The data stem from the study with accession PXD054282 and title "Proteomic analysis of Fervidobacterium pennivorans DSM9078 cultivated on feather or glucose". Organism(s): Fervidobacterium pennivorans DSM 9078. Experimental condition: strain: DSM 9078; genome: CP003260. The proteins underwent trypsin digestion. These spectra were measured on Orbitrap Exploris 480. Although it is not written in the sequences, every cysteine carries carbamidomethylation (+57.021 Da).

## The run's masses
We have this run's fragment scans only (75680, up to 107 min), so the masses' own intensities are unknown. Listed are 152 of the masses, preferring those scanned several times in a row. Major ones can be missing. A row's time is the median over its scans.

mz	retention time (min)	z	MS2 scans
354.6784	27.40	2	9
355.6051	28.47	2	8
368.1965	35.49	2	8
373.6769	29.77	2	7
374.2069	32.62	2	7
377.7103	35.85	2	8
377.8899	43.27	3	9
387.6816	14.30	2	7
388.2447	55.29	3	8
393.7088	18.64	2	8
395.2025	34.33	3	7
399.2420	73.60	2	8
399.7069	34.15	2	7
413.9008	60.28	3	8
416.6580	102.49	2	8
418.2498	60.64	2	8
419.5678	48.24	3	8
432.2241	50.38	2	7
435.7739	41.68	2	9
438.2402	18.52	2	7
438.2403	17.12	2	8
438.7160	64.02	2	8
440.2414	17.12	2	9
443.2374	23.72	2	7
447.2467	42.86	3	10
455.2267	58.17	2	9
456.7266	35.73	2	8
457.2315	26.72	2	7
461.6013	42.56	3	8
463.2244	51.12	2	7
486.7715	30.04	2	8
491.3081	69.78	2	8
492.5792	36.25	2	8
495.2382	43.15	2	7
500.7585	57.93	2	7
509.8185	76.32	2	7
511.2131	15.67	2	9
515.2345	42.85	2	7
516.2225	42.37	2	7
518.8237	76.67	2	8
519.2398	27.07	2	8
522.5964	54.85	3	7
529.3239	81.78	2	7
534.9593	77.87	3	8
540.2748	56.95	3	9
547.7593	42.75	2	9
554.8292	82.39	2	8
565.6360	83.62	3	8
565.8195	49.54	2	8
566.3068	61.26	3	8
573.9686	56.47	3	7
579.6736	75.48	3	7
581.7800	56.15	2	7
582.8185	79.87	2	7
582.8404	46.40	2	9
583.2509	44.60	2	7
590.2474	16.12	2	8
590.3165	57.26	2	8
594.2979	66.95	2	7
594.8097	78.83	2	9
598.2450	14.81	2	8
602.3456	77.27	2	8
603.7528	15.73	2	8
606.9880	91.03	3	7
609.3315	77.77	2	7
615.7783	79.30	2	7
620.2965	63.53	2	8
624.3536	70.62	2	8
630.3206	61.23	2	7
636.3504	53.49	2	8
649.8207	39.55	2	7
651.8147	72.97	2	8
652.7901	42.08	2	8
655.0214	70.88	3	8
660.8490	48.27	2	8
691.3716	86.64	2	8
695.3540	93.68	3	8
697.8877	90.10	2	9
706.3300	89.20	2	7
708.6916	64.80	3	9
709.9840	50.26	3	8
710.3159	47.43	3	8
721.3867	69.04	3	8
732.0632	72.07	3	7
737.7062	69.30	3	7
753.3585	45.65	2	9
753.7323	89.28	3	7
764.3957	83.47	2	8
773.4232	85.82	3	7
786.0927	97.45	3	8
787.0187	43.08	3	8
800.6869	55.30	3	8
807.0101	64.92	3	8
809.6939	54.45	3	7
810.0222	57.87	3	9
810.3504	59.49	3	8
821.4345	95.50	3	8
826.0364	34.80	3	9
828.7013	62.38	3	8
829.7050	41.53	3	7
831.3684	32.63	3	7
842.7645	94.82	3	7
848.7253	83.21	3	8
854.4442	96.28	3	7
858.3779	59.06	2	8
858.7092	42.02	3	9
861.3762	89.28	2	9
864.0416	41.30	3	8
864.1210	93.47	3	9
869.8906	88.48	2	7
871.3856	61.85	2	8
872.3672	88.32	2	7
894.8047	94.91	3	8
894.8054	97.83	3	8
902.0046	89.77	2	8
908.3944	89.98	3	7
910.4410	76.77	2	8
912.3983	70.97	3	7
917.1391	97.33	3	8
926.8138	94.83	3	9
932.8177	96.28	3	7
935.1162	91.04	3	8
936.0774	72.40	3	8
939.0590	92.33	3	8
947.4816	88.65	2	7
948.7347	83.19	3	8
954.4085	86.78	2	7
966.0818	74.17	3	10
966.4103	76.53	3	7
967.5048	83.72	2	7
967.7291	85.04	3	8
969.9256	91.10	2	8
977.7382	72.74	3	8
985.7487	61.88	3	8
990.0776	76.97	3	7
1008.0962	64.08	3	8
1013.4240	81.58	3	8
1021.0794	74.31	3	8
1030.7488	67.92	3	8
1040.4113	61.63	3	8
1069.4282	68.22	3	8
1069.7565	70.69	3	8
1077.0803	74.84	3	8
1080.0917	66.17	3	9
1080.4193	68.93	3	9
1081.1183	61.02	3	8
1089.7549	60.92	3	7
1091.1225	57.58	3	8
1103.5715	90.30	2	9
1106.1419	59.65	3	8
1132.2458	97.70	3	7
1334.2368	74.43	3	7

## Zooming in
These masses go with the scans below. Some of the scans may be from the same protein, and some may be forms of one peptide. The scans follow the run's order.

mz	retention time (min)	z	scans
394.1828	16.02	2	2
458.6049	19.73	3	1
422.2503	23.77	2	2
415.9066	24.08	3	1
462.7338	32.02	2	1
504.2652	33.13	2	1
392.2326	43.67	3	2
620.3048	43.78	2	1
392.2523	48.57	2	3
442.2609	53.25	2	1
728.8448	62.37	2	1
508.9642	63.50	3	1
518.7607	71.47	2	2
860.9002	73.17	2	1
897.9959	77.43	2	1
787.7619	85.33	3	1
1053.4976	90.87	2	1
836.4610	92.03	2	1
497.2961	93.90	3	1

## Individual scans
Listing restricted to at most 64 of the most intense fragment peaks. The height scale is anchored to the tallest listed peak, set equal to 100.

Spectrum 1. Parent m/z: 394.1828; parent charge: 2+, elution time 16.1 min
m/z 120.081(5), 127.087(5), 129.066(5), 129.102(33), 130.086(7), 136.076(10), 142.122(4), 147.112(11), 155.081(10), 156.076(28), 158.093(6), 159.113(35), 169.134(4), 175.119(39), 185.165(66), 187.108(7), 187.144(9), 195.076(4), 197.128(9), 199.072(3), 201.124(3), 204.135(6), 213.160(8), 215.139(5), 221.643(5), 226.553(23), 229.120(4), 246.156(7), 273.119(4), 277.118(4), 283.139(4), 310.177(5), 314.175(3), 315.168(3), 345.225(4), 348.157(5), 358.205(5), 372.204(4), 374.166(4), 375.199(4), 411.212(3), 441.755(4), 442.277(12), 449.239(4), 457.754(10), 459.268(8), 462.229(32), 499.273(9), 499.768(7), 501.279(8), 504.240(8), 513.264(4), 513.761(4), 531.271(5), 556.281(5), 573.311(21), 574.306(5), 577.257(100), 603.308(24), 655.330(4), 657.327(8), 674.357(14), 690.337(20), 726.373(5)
Interpreted peaks: nothing assigned
Leading candidate: no reliable match

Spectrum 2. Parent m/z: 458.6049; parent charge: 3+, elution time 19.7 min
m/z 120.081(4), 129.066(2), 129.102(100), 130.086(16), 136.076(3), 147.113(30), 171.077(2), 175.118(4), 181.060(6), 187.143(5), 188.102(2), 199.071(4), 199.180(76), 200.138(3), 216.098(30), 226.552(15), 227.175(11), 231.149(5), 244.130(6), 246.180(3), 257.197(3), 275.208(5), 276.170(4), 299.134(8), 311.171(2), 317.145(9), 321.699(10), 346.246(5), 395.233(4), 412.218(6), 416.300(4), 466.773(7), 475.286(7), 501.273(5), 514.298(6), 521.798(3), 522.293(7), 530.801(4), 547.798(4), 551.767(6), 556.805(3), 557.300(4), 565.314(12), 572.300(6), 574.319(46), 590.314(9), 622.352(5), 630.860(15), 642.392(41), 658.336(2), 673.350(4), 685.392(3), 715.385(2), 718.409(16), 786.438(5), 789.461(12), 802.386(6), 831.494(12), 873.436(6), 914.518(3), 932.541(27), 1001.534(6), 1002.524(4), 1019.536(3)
Interpreted peaks: {"147.113": "y1", "275.208": "y2", "346.246": "y3", "475.286": "y4", "590.314": "y5", "718.409": "y6", "831.494": "y7", "932.541": "y8", "466.773": "y8^2", "530.801": "y9^2", "574.319": "y10^2", "630.860": "y11^2", "227.175": "b2", "129.102": "y1-H2O", "130.086": "y1-NH3", "257.197": "y2-H2O", "572.300": "y5-H2O", "521.798": "y9-H2O^2", "522.293": "y9-NH3^2", "565.314": "y10-H2O^2", "622.352": "y11-NH3^2", "199.180": "a2", "188.102": "SQ-CO internal", "200.138": "AK internal", "216.098": "SQ internal", "244.130": "KD internal", "299.134": "SQT-H2O internal", "317.145": "SQT internal"}
Leading candidate: LISQTIKDEAKK
Match confidence: 0.99
Runners-up: none close
Protein: Phosphate acyltransferase (plsX, H9UCB5)

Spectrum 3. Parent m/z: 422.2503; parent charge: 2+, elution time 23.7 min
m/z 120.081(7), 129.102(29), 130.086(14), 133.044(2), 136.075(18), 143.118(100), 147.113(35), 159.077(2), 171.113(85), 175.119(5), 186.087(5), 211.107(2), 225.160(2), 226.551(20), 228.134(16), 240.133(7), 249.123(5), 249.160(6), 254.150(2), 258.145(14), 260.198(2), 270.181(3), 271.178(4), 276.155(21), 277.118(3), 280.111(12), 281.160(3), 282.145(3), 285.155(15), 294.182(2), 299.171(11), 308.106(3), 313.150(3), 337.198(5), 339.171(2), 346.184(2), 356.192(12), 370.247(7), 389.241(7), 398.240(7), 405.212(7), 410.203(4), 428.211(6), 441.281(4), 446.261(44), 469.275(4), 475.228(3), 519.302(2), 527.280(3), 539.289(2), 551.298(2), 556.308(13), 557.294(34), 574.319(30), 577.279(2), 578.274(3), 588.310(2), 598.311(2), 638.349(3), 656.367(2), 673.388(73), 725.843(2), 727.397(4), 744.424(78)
Interpreted peaks: {"147.113": "y1", "276.155": "y2", "389.241": "y3", "446.261": "y4", "574.319": "y5", "673.388": "y6", "337.198": "y6^2", "744.424": "y7", "171.113": "b2", "270.181": "b3", "398.240": "b4", "129.102": "y1-H2O", "130.086": "y1-NH3", "258.145": "y2-H2O", "556.308": "y5-H2O", "557.294": "y5-NH3", "656.367": "y6-NH3", "727.397": "y7-NH3", "143.118": "a2", "370.247": "a4", "186.087": "QG internal", "228.134": "VQ internal", "285.155": "VQG internal", "299.171": "AVQ internal", "356.192": "AVQG internal", "428.211": "QGIE internal"}
Leading candidate: VAVQGIEK
Match confidence: 0.99
Runners-up: none close
Protein: Phosphate acyltransferase (plsX, H9UCB5)

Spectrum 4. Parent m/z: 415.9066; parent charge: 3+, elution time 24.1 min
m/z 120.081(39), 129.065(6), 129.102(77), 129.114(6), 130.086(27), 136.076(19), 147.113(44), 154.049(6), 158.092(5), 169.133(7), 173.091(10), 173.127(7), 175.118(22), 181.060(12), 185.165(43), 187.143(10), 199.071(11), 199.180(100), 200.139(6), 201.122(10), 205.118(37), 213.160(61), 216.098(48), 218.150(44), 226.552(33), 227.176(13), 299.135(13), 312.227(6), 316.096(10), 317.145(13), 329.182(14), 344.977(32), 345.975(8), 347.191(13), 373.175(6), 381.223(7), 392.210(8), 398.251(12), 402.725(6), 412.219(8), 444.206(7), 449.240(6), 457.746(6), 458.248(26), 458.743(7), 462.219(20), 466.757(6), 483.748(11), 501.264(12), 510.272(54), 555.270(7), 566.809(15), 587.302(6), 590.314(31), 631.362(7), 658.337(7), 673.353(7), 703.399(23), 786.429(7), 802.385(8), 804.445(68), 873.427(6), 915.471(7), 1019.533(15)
Compared with scan 2, this peptide measures about 128.09 Da lighter. Shared peaks include scan 2's b2 and y1. Moved by the same mass: scan 2's y3 to 218.150 (y2 here), y4 to 347.191 (y3 here), y5 to 462.219 (y4 here), y6 to 590.314 (y5 here), y7 to 703.399 (y6 here).
Interpreted peaks: {"147.113": "y1", "218.150": "y2", "347.191": "y3", "462.219": "y4", "590.314": "y5", "703.399": "y6", "804.445": "y7", "402.725": "y7^2", "466.757": "y8^2", "1019.533": "y9", "510.272": "y9^2", "566.809": "y10^2", "227.176": "b2", "129.102": "y1-H2O", "130.086": "y1-NH3", "200.139": "y2-H2O", "201.122": "y2-NH3", "329.182": "y3-H2O", "444.206": "y4-H2O", "786.429": "y7-H2O", "915.471": "y8-NH3", "457.746": "y8-H2O^2", "458.248": "y8-NH3^2", "501.264": "y9-H2O^2", "199.180": "a2", "216.098": "SQ internal", "299.135": "SQT-H2O internal", "317.145": "SQT internal"}
Leading candidate: LISQTIKDEAK
Match confidence: 0.99
Runners-up: none close
Protein: Phosphate acyltransferase (plsX, H9UCB5)

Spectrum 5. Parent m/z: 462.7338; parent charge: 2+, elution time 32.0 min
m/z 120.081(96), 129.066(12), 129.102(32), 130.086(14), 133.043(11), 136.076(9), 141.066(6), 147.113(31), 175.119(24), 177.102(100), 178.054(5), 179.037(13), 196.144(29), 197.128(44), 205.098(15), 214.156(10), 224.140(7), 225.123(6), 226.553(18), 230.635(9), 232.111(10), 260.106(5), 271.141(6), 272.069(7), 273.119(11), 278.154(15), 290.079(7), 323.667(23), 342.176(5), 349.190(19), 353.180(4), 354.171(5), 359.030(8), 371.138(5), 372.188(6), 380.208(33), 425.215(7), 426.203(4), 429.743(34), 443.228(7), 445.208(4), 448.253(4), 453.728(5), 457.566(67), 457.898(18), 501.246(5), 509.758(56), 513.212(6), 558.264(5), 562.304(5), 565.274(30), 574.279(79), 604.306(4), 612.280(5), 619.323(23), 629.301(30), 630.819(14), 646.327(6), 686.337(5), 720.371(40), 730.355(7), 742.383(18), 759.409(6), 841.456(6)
Interpreted peaks: {"147.113": "y1", "278.154": "y2", "349.190": "y3", "448.253": "y4", "562.304": "y5", "619.323": "y6", "720.371": "y7", "205.098": "b2", "129.102": "y1-H2O", "130.086": "y1-NH3", "425.215": "y8-H2O^2", "558.264": "b6-H2O", "629.301": "b7-H2O", "177.102": "a2", "453.728": "p-H2O^2", "271.141": "GNV internal", "273.119": "TGN internal", "342.176": "GNVA internal", "372.188": "TGNV internal", "120.081": "F immonium"}
Leading candidate: GFTGNVAMK
Match confidence: 0.99
Runners-up: none close
Protein: Phosphate acyltransferase (plsX, H9UCB5)

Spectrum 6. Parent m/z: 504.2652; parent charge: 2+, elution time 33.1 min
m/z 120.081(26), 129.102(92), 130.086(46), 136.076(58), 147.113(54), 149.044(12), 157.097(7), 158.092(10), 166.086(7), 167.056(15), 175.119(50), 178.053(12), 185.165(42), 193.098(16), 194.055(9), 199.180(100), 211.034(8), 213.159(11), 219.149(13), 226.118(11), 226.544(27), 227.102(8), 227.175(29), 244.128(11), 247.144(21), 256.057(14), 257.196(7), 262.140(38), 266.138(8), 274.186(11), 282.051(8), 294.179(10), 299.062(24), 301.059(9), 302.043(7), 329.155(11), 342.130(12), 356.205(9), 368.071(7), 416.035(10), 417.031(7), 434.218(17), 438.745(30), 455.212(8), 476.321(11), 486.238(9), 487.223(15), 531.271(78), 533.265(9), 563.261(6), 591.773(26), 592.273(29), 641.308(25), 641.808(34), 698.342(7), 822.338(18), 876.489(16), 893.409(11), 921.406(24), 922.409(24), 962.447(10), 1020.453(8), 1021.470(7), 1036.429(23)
Interpreted peaks: {"166.086": "y1", "294.179": "y2", "876.489": "y7", "438.745": "y7^2", "120.081": "F immonium"}
Leading candidate: MPEDIKKF
Match confidence: 0.85
Runners-up: none close
Protein: Nucleotide-binding protein (Ferpe_2002, H9UEV7)

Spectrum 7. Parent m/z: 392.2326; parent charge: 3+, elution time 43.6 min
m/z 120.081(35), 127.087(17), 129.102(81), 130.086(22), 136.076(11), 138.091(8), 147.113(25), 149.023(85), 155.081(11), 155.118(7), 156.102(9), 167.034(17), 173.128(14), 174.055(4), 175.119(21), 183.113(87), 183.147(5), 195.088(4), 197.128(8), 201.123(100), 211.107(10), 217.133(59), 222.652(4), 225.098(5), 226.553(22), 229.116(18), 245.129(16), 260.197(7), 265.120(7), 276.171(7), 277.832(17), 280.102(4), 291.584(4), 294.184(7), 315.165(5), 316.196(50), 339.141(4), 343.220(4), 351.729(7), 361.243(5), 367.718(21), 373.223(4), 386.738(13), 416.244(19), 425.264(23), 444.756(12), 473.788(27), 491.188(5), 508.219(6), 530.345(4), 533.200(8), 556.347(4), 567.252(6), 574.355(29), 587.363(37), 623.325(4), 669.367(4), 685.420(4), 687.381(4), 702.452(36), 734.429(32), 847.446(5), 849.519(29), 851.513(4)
Interpreted peaks: {"147.113": "y1", "260.197": "y2", "361.243": "y3", "574.355": "y5", "702.452": "y6", "351.729": "y6^2", "849.519": "y7", "425.264": "y7^2", "473.788": "y8^2", "316.196": "y8^3", "229.116": "b2", "129.102": "y1-H2O", "130.086": "y1-NH3", "556.347": "y5-H2O", "685.420": "y6-NH3", "343.220": "y6-NH3^2", "211.107": "b2-H2O", "201.123": "a2", "315.165": "VNT internal", "373.223": "PFK internal", "687.381": "PFKVNT internal", "120.081": "F immonium"}
Leading candidate: EVPFKVNTLK
Match confidence: 0.99
Runners-up: none close
Protein: Nucleotide-binding protein (Ferpe_2002, H9UEV7)

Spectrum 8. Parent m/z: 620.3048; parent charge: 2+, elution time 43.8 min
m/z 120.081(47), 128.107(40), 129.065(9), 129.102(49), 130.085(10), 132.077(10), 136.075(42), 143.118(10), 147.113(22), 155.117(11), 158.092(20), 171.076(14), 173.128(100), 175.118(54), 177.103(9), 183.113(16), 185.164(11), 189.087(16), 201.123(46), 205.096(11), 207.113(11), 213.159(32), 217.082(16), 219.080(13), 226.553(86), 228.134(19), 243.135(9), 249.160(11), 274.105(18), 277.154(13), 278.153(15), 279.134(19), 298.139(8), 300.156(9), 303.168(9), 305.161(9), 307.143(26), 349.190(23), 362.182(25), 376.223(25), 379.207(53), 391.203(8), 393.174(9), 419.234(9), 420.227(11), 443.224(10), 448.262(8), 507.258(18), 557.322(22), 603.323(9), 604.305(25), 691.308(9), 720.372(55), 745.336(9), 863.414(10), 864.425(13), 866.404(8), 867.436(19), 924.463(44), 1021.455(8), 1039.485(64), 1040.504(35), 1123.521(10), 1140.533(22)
Relative to scan 5, this peptide measures about 315.14 Da heavier. The peaks in common include that scan's y1, y2, y3, y4 and y7.
Interpreted peaks: {"147.113": "y1", "278.153": "y2", "349.190": "y3", "448.262": "y4", "720.372": "y7", "867.436": "y8", "924.463": "y9", "1039.485": "y10", "1140.533": "y11", "201.123": "b2", "129.102": "y1-H2O", "130.085": "y1-NH3", "183.113": "b2-H2O", "298.139": "b3-H2O", "173.128": "a2", "274.105": "TDG internal", "120.081": "F immonium"}
Leading candidate: VTDGFTGNVAMK
Match confidence: 0.99
Runners-up: none close
Protein: Phosphate acyltransferase (plsX, H9UCB5)

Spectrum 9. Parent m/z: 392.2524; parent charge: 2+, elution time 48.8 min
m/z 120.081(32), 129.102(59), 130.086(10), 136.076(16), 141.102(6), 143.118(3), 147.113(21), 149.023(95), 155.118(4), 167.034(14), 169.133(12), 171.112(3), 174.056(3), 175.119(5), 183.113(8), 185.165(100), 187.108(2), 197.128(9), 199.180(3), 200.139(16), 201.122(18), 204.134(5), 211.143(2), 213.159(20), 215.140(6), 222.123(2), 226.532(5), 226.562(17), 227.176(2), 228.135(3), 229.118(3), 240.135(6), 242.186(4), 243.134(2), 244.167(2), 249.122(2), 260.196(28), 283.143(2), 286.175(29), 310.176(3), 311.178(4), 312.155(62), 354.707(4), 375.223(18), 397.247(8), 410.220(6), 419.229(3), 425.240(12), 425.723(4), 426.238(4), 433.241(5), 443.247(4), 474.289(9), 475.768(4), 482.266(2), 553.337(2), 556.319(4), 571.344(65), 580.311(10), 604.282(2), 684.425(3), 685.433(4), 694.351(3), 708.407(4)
Interpreted peaks: {"147.113": "y1", "260.196": "y2", "375.223": "y3", "474.289": "y4", "571.344": "y5", "286.175": "y5^2", "684.425": "y6", "213.159": "b2", "129.102": "y1-H2O", "130.086": "y1-NH3", "242.186": "y2-H2O", "553.337": "y5-H2O", "185.165": "a2", "312.155": "PVD internal", "425.240": "LPVD internal"}
Leading candidate: VLPVDLK
Match confidence: 0.98
Runners-up: none close
Protein: Nucleotide-binding protein (Ferpe_2002, H9UEV7)

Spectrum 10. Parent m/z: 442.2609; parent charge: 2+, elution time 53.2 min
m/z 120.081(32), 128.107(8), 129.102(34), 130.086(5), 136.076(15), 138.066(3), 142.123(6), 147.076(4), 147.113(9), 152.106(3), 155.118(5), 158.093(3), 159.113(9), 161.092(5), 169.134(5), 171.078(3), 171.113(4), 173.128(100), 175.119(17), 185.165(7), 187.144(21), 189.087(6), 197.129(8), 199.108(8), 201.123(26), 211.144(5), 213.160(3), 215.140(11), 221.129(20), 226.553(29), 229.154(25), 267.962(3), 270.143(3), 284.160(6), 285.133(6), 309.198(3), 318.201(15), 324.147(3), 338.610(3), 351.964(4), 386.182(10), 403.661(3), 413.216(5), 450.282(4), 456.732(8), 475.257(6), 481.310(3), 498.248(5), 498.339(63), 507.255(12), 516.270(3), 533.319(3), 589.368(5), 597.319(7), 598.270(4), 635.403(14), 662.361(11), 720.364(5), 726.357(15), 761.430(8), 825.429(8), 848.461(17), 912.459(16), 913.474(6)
Interpreted peaks: nothing assigned
Leading candidate: no peptide assigned
Several fragments fit a peptide of similar m/z: TVITSVEM(ox)FRK (3+), giving y1 147.113, b2 201.123, y3 450.282, y4 597.319, y5 726.357, y6 825.429, y7 912.459

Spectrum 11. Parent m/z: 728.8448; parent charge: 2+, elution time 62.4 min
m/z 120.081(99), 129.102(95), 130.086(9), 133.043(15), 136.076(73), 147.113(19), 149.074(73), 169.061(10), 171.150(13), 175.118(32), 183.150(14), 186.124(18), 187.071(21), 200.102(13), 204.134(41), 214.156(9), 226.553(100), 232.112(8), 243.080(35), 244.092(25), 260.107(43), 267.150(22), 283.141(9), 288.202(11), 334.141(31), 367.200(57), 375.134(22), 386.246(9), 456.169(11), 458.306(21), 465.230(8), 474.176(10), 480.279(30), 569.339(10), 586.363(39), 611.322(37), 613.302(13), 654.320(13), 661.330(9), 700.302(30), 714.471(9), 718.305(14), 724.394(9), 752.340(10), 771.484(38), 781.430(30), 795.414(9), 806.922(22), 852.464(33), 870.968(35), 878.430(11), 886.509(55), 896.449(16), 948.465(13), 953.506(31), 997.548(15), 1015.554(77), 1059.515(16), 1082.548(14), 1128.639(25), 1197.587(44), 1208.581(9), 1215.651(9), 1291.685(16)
Interpreted peaks: {"147.113": "y1", "204.134": "y2", "367.200": "y3", "480.279": "y4", "611.322": "y5", "724.394": "y6", "781.430": "y7", "852.464": "y8", "953.506": "y9", "1082.548": "y10", "1197.587": "y11", "260.107": "b2", "375.134": "b3", "129.102": "y1-H2O", "130.086": "y1-NH3", "186.124": "y2-H2O", "654.320": "y12-H2O^2", "243.080": "b2-NH3", "232.112": "a2", "136.076": "Y immonium"}
Leading candidate: MQDETAGIMLYGK
Match confidence: 0.99
Runners-up: none close
Protein: Nucleotide-binding protein (Ferpe_2002, H9UEV7)

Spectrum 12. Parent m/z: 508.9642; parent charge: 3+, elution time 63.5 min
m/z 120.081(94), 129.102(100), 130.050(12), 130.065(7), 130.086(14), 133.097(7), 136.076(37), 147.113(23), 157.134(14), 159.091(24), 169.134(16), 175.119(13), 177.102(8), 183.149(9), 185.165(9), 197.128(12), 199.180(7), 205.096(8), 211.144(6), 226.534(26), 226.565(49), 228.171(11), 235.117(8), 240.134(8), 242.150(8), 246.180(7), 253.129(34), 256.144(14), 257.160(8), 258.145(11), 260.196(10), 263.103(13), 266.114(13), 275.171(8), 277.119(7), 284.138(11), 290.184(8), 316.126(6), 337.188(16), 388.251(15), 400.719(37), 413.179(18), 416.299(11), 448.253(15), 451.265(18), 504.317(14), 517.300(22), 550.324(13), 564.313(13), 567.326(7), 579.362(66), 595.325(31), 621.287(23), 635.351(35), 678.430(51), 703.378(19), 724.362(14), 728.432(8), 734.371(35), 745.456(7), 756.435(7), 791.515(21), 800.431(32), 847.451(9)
Interpreted peaks: {"147.113": "y1", "416.299": "y3", "579.362": "y4", "290.184": "y4^2", "678.430": "y5", "791.515": "y6", "621.287": "b5", "734.371": "b6", "847.451": "b7", "129.102": "y1-H2O", "130.086": "y1-NH3", "120.081": "F immonium", "136.076": "Y immonium"}
Leading candidate: TDKFEILVYIRK
Match confidence: 0.99
Runners-up: none close
Protein: Nucleotide-binding protein (Ferpe_2002, H9UEV7)
Further peaks fit a co-eluting peptide: KYVGFEPWELQK (3+), giving y2 275.171, b4 448.253, y4 517.300, b5 595.325, y5 703.378, b6 724.362, y6 800.431

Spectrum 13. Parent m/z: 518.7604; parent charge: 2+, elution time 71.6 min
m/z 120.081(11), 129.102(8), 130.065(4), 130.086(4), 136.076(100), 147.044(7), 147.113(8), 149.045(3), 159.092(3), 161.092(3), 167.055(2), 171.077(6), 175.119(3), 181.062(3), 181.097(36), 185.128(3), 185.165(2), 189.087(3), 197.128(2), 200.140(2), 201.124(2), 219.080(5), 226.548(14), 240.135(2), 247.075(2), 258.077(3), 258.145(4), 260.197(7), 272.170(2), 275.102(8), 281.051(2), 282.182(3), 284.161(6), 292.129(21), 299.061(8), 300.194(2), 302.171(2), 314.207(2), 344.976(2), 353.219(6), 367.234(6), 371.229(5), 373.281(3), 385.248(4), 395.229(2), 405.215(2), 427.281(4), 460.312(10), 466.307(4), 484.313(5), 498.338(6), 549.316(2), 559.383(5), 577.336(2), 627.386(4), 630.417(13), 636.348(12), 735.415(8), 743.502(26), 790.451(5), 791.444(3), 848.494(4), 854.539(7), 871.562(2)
Interpreted peaks: {"175.119": "y1", "272.170": "y2", "385.248": "y3", "498.338": "y4", "627.386": "y5", "790.451": "y6", "247.075": "b2", "219.080": "a2", "136.076": "Y immonium"}
Leading candidate: DMYEILPR
Match confidence: 0.99
Runners-up: none close
Protein: Nucleotide-binding protein (Ferpe_2002, H9UEV7)
Further peaks fit a co-eluting peptide: YQLAVSLLK (2+), giving y1 147.113, y2 260.197, b2 292.129, y3 373.281, b3 405.215, y4 460.312, y5 559.383, y6 630.417, y7 743.502, y8 871.562

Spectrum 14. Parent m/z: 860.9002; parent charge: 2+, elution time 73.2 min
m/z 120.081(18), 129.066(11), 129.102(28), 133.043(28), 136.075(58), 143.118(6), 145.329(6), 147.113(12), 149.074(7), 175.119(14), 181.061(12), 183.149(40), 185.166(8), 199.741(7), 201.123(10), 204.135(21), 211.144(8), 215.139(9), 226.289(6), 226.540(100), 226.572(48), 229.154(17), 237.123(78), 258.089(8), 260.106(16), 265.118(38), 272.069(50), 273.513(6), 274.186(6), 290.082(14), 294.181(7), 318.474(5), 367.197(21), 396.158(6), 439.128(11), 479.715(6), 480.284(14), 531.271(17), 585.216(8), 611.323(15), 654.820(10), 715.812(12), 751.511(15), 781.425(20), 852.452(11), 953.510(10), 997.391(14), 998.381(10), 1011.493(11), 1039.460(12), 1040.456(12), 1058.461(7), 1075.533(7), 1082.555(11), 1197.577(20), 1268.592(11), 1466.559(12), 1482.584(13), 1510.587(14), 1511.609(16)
Compared with scan 11, the neutral mass is about 264.11 Da heavier. Shared peaks include scan 11's y3, y4, y5, y7, y8, y9, y10 and y11.
Interpreted peaks: {"147.113": "y1", "204.135": "y2", "367.197": "y3", "480.284": "y4", "611.323": "y5", "781.425": "y7", "852.452": "y8", "953.510": "y9", "1082.555": "y10", "1197.577": "y11", "265.118": "b2", "396.158": "b3", "997.391": "b9", "129.102": "y1-H2O", "654.820": "y12-NH3^2", "237.123": "a2", "136.075": "Y immonium"}
Leading candidate: TYMQDETAGIMLYGK
Match confidence: 0.99
Runners-up: none close
Protein: Nucleotide-binding protein (Ferpe_2002, H9UEV7)

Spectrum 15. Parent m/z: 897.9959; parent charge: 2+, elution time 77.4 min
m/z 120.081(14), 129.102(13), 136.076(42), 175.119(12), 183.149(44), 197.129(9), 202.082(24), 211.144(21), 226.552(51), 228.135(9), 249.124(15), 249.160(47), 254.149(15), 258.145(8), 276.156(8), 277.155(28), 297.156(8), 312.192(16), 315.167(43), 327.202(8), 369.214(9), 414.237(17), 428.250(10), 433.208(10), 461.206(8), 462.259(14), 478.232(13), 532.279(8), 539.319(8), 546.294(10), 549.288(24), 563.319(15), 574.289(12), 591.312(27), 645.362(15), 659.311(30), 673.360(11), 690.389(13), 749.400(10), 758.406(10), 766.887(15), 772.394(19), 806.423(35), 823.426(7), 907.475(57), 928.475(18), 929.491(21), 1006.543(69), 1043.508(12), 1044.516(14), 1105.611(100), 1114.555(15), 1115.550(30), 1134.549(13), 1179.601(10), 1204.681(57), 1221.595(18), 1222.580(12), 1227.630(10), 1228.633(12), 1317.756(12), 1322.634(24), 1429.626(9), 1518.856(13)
Interpreted peaks: {"276.156": "y2", "462.259": "y4", "549.288": "y5", "749.400": "y7", "806.423": "y8", "907.475": "y9", "1006.543": "y10", "1105.611": "y11", "1204.681": "y12", "1317.756": "y13", "1518.856": "y15", "277.155": "b2", "478.232": "b4", "591.312": "b5", "690.389": "b6", "129.102": "y1-H2O", "258.145": "y2-H2O", "461.206": "b4-NH3", "574.289": "b5-NH3", "673.360": "b6-NH3", "249.160": "a2", "563.319": "a5", "202.082": "SN internal", "228.135": "NL internal", "297.156": "LSN-H2O internal", "315.167": "LSN internal", "327.202": "NLV internal", "414.237": "SNLV internal", "428.250": "LSNL internal", "136.076": "Y immonium"}
Leading candidate: YLSNLVVVTGTVSSVEK
Match confidence: 0.99
Runners-up: none close
Protein: Nucleotide-binding protein (Ferpe_2002, H9UEV7)
Further peaks fit a co-eluting peptide: AVTFM(ox)IADGVLPSNEGR (2+), giving y1 175.119, y6 659.311, y7 772.394, y10 1043.508, y11 1114.555, y12 1227.630

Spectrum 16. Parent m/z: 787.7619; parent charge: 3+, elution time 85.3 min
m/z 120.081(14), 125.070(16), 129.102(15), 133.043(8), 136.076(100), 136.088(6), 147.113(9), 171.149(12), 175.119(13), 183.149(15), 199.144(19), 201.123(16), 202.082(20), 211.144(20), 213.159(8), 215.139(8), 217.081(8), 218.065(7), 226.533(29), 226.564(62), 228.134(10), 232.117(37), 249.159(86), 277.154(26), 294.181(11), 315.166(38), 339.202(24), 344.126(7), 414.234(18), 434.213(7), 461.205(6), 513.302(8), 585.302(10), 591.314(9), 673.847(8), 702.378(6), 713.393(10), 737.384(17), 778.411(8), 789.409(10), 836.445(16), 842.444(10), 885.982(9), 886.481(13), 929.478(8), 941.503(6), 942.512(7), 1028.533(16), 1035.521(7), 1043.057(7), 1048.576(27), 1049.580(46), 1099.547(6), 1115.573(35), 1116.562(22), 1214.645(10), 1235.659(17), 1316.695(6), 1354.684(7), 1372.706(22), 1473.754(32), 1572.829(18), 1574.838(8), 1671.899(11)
Compared with scan 15, the neutral mass is about 566.29 Da heavier. Shared peaks include scan 15's b2 and b5. Shifted by that mass: scan 15's y2 to 842.444 (y6 here), y4 to 1028.533 (y8 here), y5 to 1115.573 (y9 here), y8 to 1372.706 (y12 here), y9 to 1473.754 (y13 here).
Interpreted peaks: {"147.113": "y1", "294.181": "y2", "585.302": "y4", "713.393": "y5", "842.444": "y6", "941.503": "y7", "1028.533": "y8", "1115.573": "y9", "1214.645": "y10", "1372.706": "y12", "1473.754": "y13", "737.384": "y13^2", "1572.829": "y14", "1671.899": "y15", "836.445": "y15^2", "885.982": "y16^2", "942.512": "y17^2", "1043.057": "y19^2", "277.154": "b2", "591.314": "b5", "129.102": "y1-H2O", "1354.684": "y12-H2O", "778.411": "y14-NH3^2", "461.205": "b4-NH3", "1316.695": "b13-NH3", "249.159": "a2", "171.149": "VV-CO internal", "199.144": "VV internal", "201.123": "LS internal", "202.082": "SN internal", "213.159": "LV internal", "228.134": "NL internal", "315.166": "LSN internal", "414.234": "SNLV internal", "120.081": "F immonium", "136.076": "Y immonium", "886.481": "y16^2 isotope"}
Leading candidate: YLSNLVVVTGTVSSVEKYQFK
Match confidence: 0.99
Runners-up: none close
Protein: Nucleotide-binding protein (Ferpe_2002, H9UEV7)

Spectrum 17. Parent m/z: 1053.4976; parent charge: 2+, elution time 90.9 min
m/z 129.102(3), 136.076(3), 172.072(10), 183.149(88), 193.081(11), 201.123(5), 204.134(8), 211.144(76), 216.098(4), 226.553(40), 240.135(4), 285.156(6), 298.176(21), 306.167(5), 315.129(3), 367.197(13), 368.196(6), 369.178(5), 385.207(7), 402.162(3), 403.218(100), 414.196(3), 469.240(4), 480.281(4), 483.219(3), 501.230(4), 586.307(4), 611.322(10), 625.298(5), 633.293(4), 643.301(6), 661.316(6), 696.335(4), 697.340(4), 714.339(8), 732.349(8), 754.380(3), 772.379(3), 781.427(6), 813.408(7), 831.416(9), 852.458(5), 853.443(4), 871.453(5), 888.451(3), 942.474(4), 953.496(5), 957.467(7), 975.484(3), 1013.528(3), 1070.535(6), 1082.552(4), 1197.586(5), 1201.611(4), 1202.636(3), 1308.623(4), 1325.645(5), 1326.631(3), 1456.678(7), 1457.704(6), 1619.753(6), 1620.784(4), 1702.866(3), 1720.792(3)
Against scan 14, the neutral mass is about 385.19 Da heavier. The peaks in common include that scan's y2, y3, y4, y5, y7, y8, y10 and y11.
Interpreted peaks: {"204.134": "y2", "367.197": "y3", "480.281": "y4", "611.322": "y5", "781.427": "y7", "852.458": "y8", "1082.552": "y10", "1197.586": "y11", "1325.645": "y12", "1456.678": "y13", "1619.753": "y14", "1720.792": "y15", "172.072": "b2", "285.156": "b3", "129.102": "y1-H2O", "1308.623": "y12-NH3", "368.196": "b4-H2O", "369.178": "b4-NH3", "469.240": "b5-H2O", "633.293": "b6-NH3", "136.076": "Y immonium"}
Leading candidate: GNLTTYMQDETAGIMLYGK
Match confidence: 0.99
Runners-up: none close
Protein: Nucleotide-binding protein (Ferpe_2002, H9UEV7)

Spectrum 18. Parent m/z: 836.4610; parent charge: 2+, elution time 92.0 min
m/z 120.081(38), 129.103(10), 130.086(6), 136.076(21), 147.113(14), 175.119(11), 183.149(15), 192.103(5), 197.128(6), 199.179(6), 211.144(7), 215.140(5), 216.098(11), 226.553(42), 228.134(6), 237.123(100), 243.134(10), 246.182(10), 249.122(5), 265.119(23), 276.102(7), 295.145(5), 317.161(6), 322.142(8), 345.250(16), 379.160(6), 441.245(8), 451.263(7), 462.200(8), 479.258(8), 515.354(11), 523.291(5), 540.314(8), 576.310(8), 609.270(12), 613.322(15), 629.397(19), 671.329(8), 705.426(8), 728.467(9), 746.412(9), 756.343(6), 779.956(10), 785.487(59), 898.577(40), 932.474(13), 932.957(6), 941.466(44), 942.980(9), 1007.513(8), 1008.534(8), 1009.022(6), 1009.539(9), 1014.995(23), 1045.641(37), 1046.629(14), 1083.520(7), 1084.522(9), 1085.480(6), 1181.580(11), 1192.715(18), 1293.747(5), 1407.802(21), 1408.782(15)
Interpreted peaks: {"147.113": "y1", "246.182": "y2", "345.250": "y3", "515.354": "y5", "629.397": "y6", "728.467": "y7", "785.487": "y8", "898.577": "y9", "1045.641": "y10", "1192.715": "y11", "1293.747": "y12", "1407.802": "y14", "265.119": "b2", "322.142": "b3", "379.160": "b4", "129.103": "y1-H2O", "130.086": "y1-NH3", "462.200": "b5-H2O", "609.270": "b6-H2O", "756.343": "b7-H2O", "237.123": "a2", "216.098": "GGT internal", "249.122": "TF internal", "295.145": "FF internal", "120.081": "F immonium", "136.076": "Y immonium"}
Leading candidate: TYGGTFFLGVNGIVVK
Match confidence: 0.99
Runners-up: none close
Protein: Phosphate acyltransferase (plsX, H9UCB5)

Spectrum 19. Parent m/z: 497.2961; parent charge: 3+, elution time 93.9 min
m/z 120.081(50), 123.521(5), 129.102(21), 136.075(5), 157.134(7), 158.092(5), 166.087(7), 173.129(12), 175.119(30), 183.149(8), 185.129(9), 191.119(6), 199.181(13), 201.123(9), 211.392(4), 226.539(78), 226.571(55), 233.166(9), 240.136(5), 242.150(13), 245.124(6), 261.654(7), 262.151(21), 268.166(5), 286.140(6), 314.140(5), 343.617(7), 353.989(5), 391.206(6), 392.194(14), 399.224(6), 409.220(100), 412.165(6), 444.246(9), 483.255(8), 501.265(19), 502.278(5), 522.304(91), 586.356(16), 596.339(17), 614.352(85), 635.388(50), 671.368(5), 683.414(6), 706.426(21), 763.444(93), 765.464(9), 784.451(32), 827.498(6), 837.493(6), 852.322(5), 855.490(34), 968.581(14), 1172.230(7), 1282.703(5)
Interpreted peaks: {"175.119": "y1", "262.151": "y2", "409.220": "y3", "522.304": "y4", "261.654": "y4^2", "635.388": "y5", "706.426": "y6", "763.444": "y7", "444.246": "b4", "501.265": "b5", "614.352": "b6", "784.451": "b8", "855.490": "b9", "968.581": "b10", "158.092": "y1-NH3", "245.124": "y2-NH3", "391.206": "y3-H2O", "392.194": "y3-NH3", "483.255": "b5-H2O", "596.339": "b6-H2O", "837.493": "b9-H2O", "586.356": "a6", "827.498": "a9", "157.134": "AL-CO internal", "173.129": "SI-CO internal", "185.129": "AL internal", "201.123": "SI internal", "242.150": "IGA internal", "286.140": "IDG internal", "399.224": "IDGI internal", "120.081": "F immonium"}
Leading candidate: KSIDGIIGALIFSR
Match confidence: 0.99
Runners-up: none close
Protein: Phosphate acyltransferase (plsX, H9UCB5)

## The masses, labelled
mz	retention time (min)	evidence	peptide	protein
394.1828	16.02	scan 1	unknown	-
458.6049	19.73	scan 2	LISQTIKDEAKK	plsX
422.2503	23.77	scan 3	VAVQGIEK	plsX
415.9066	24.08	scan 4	LISQTIKDEAK	plsX
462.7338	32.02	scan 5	GFTGNVAMK	plsX
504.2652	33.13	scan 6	MPEDIKKF	Nucleotide-binding protein (H9UEV7)
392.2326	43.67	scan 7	EVPFKVNTLK	Nucleotide-binding protein (H9UEV7)
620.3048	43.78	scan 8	VTDGFTGNVAMK	plsX
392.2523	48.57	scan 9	VLPVDLK	Nucleotide-binding protein (H9UEV7)
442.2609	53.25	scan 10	unknown	-
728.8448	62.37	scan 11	MQDETAGIMLYGK	Nucleotide-binding protein (H9UEV7)
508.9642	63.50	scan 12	TDKFEILVYIRK	Nucleotide-binding protein (H9UEV7)
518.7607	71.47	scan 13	DMYEILPR	Nucleotide-binding protein (H9UEV7)
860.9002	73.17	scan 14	TYMQDETAGIMLYGK	Nucleotide-binding protein (H9UEV7)
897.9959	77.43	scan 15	YLSNLVVVTGTVSSVEK	Nucleotide-binding protein (H9UEV7)
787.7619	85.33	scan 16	YLSNLVVVTGTVSSVEKYQFK	Nucleotide-binding protein (H9UEV7)
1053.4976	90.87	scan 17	GNLTTYMQDETAGIMLYGK	Nucleotide-binding protein (H9UEV7)
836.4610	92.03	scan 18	TYGGTFFLGVNGIVVK	plsX
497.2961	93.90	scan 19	KSIDGIIGALIFSR	plsX

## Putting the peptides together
- Scans 2, 3, 4, 5, 8, 18 and 19: 7 peptides of Phosphate acyltransferase (plsX, H9UCB5). These scans cover residues 225-236, 244-268, 281-296 and 312-319 of its 333 residues.
- Scans 6, 7, 9, 11, 12, 13, 14, 15, 16 and 17: 10 peptides of Nucleotide-binding protein (Ferpe_2002, H9UEV7). These scans cover residues 50-75, 121-141, 144-165 and 181-196 of its 196 residues.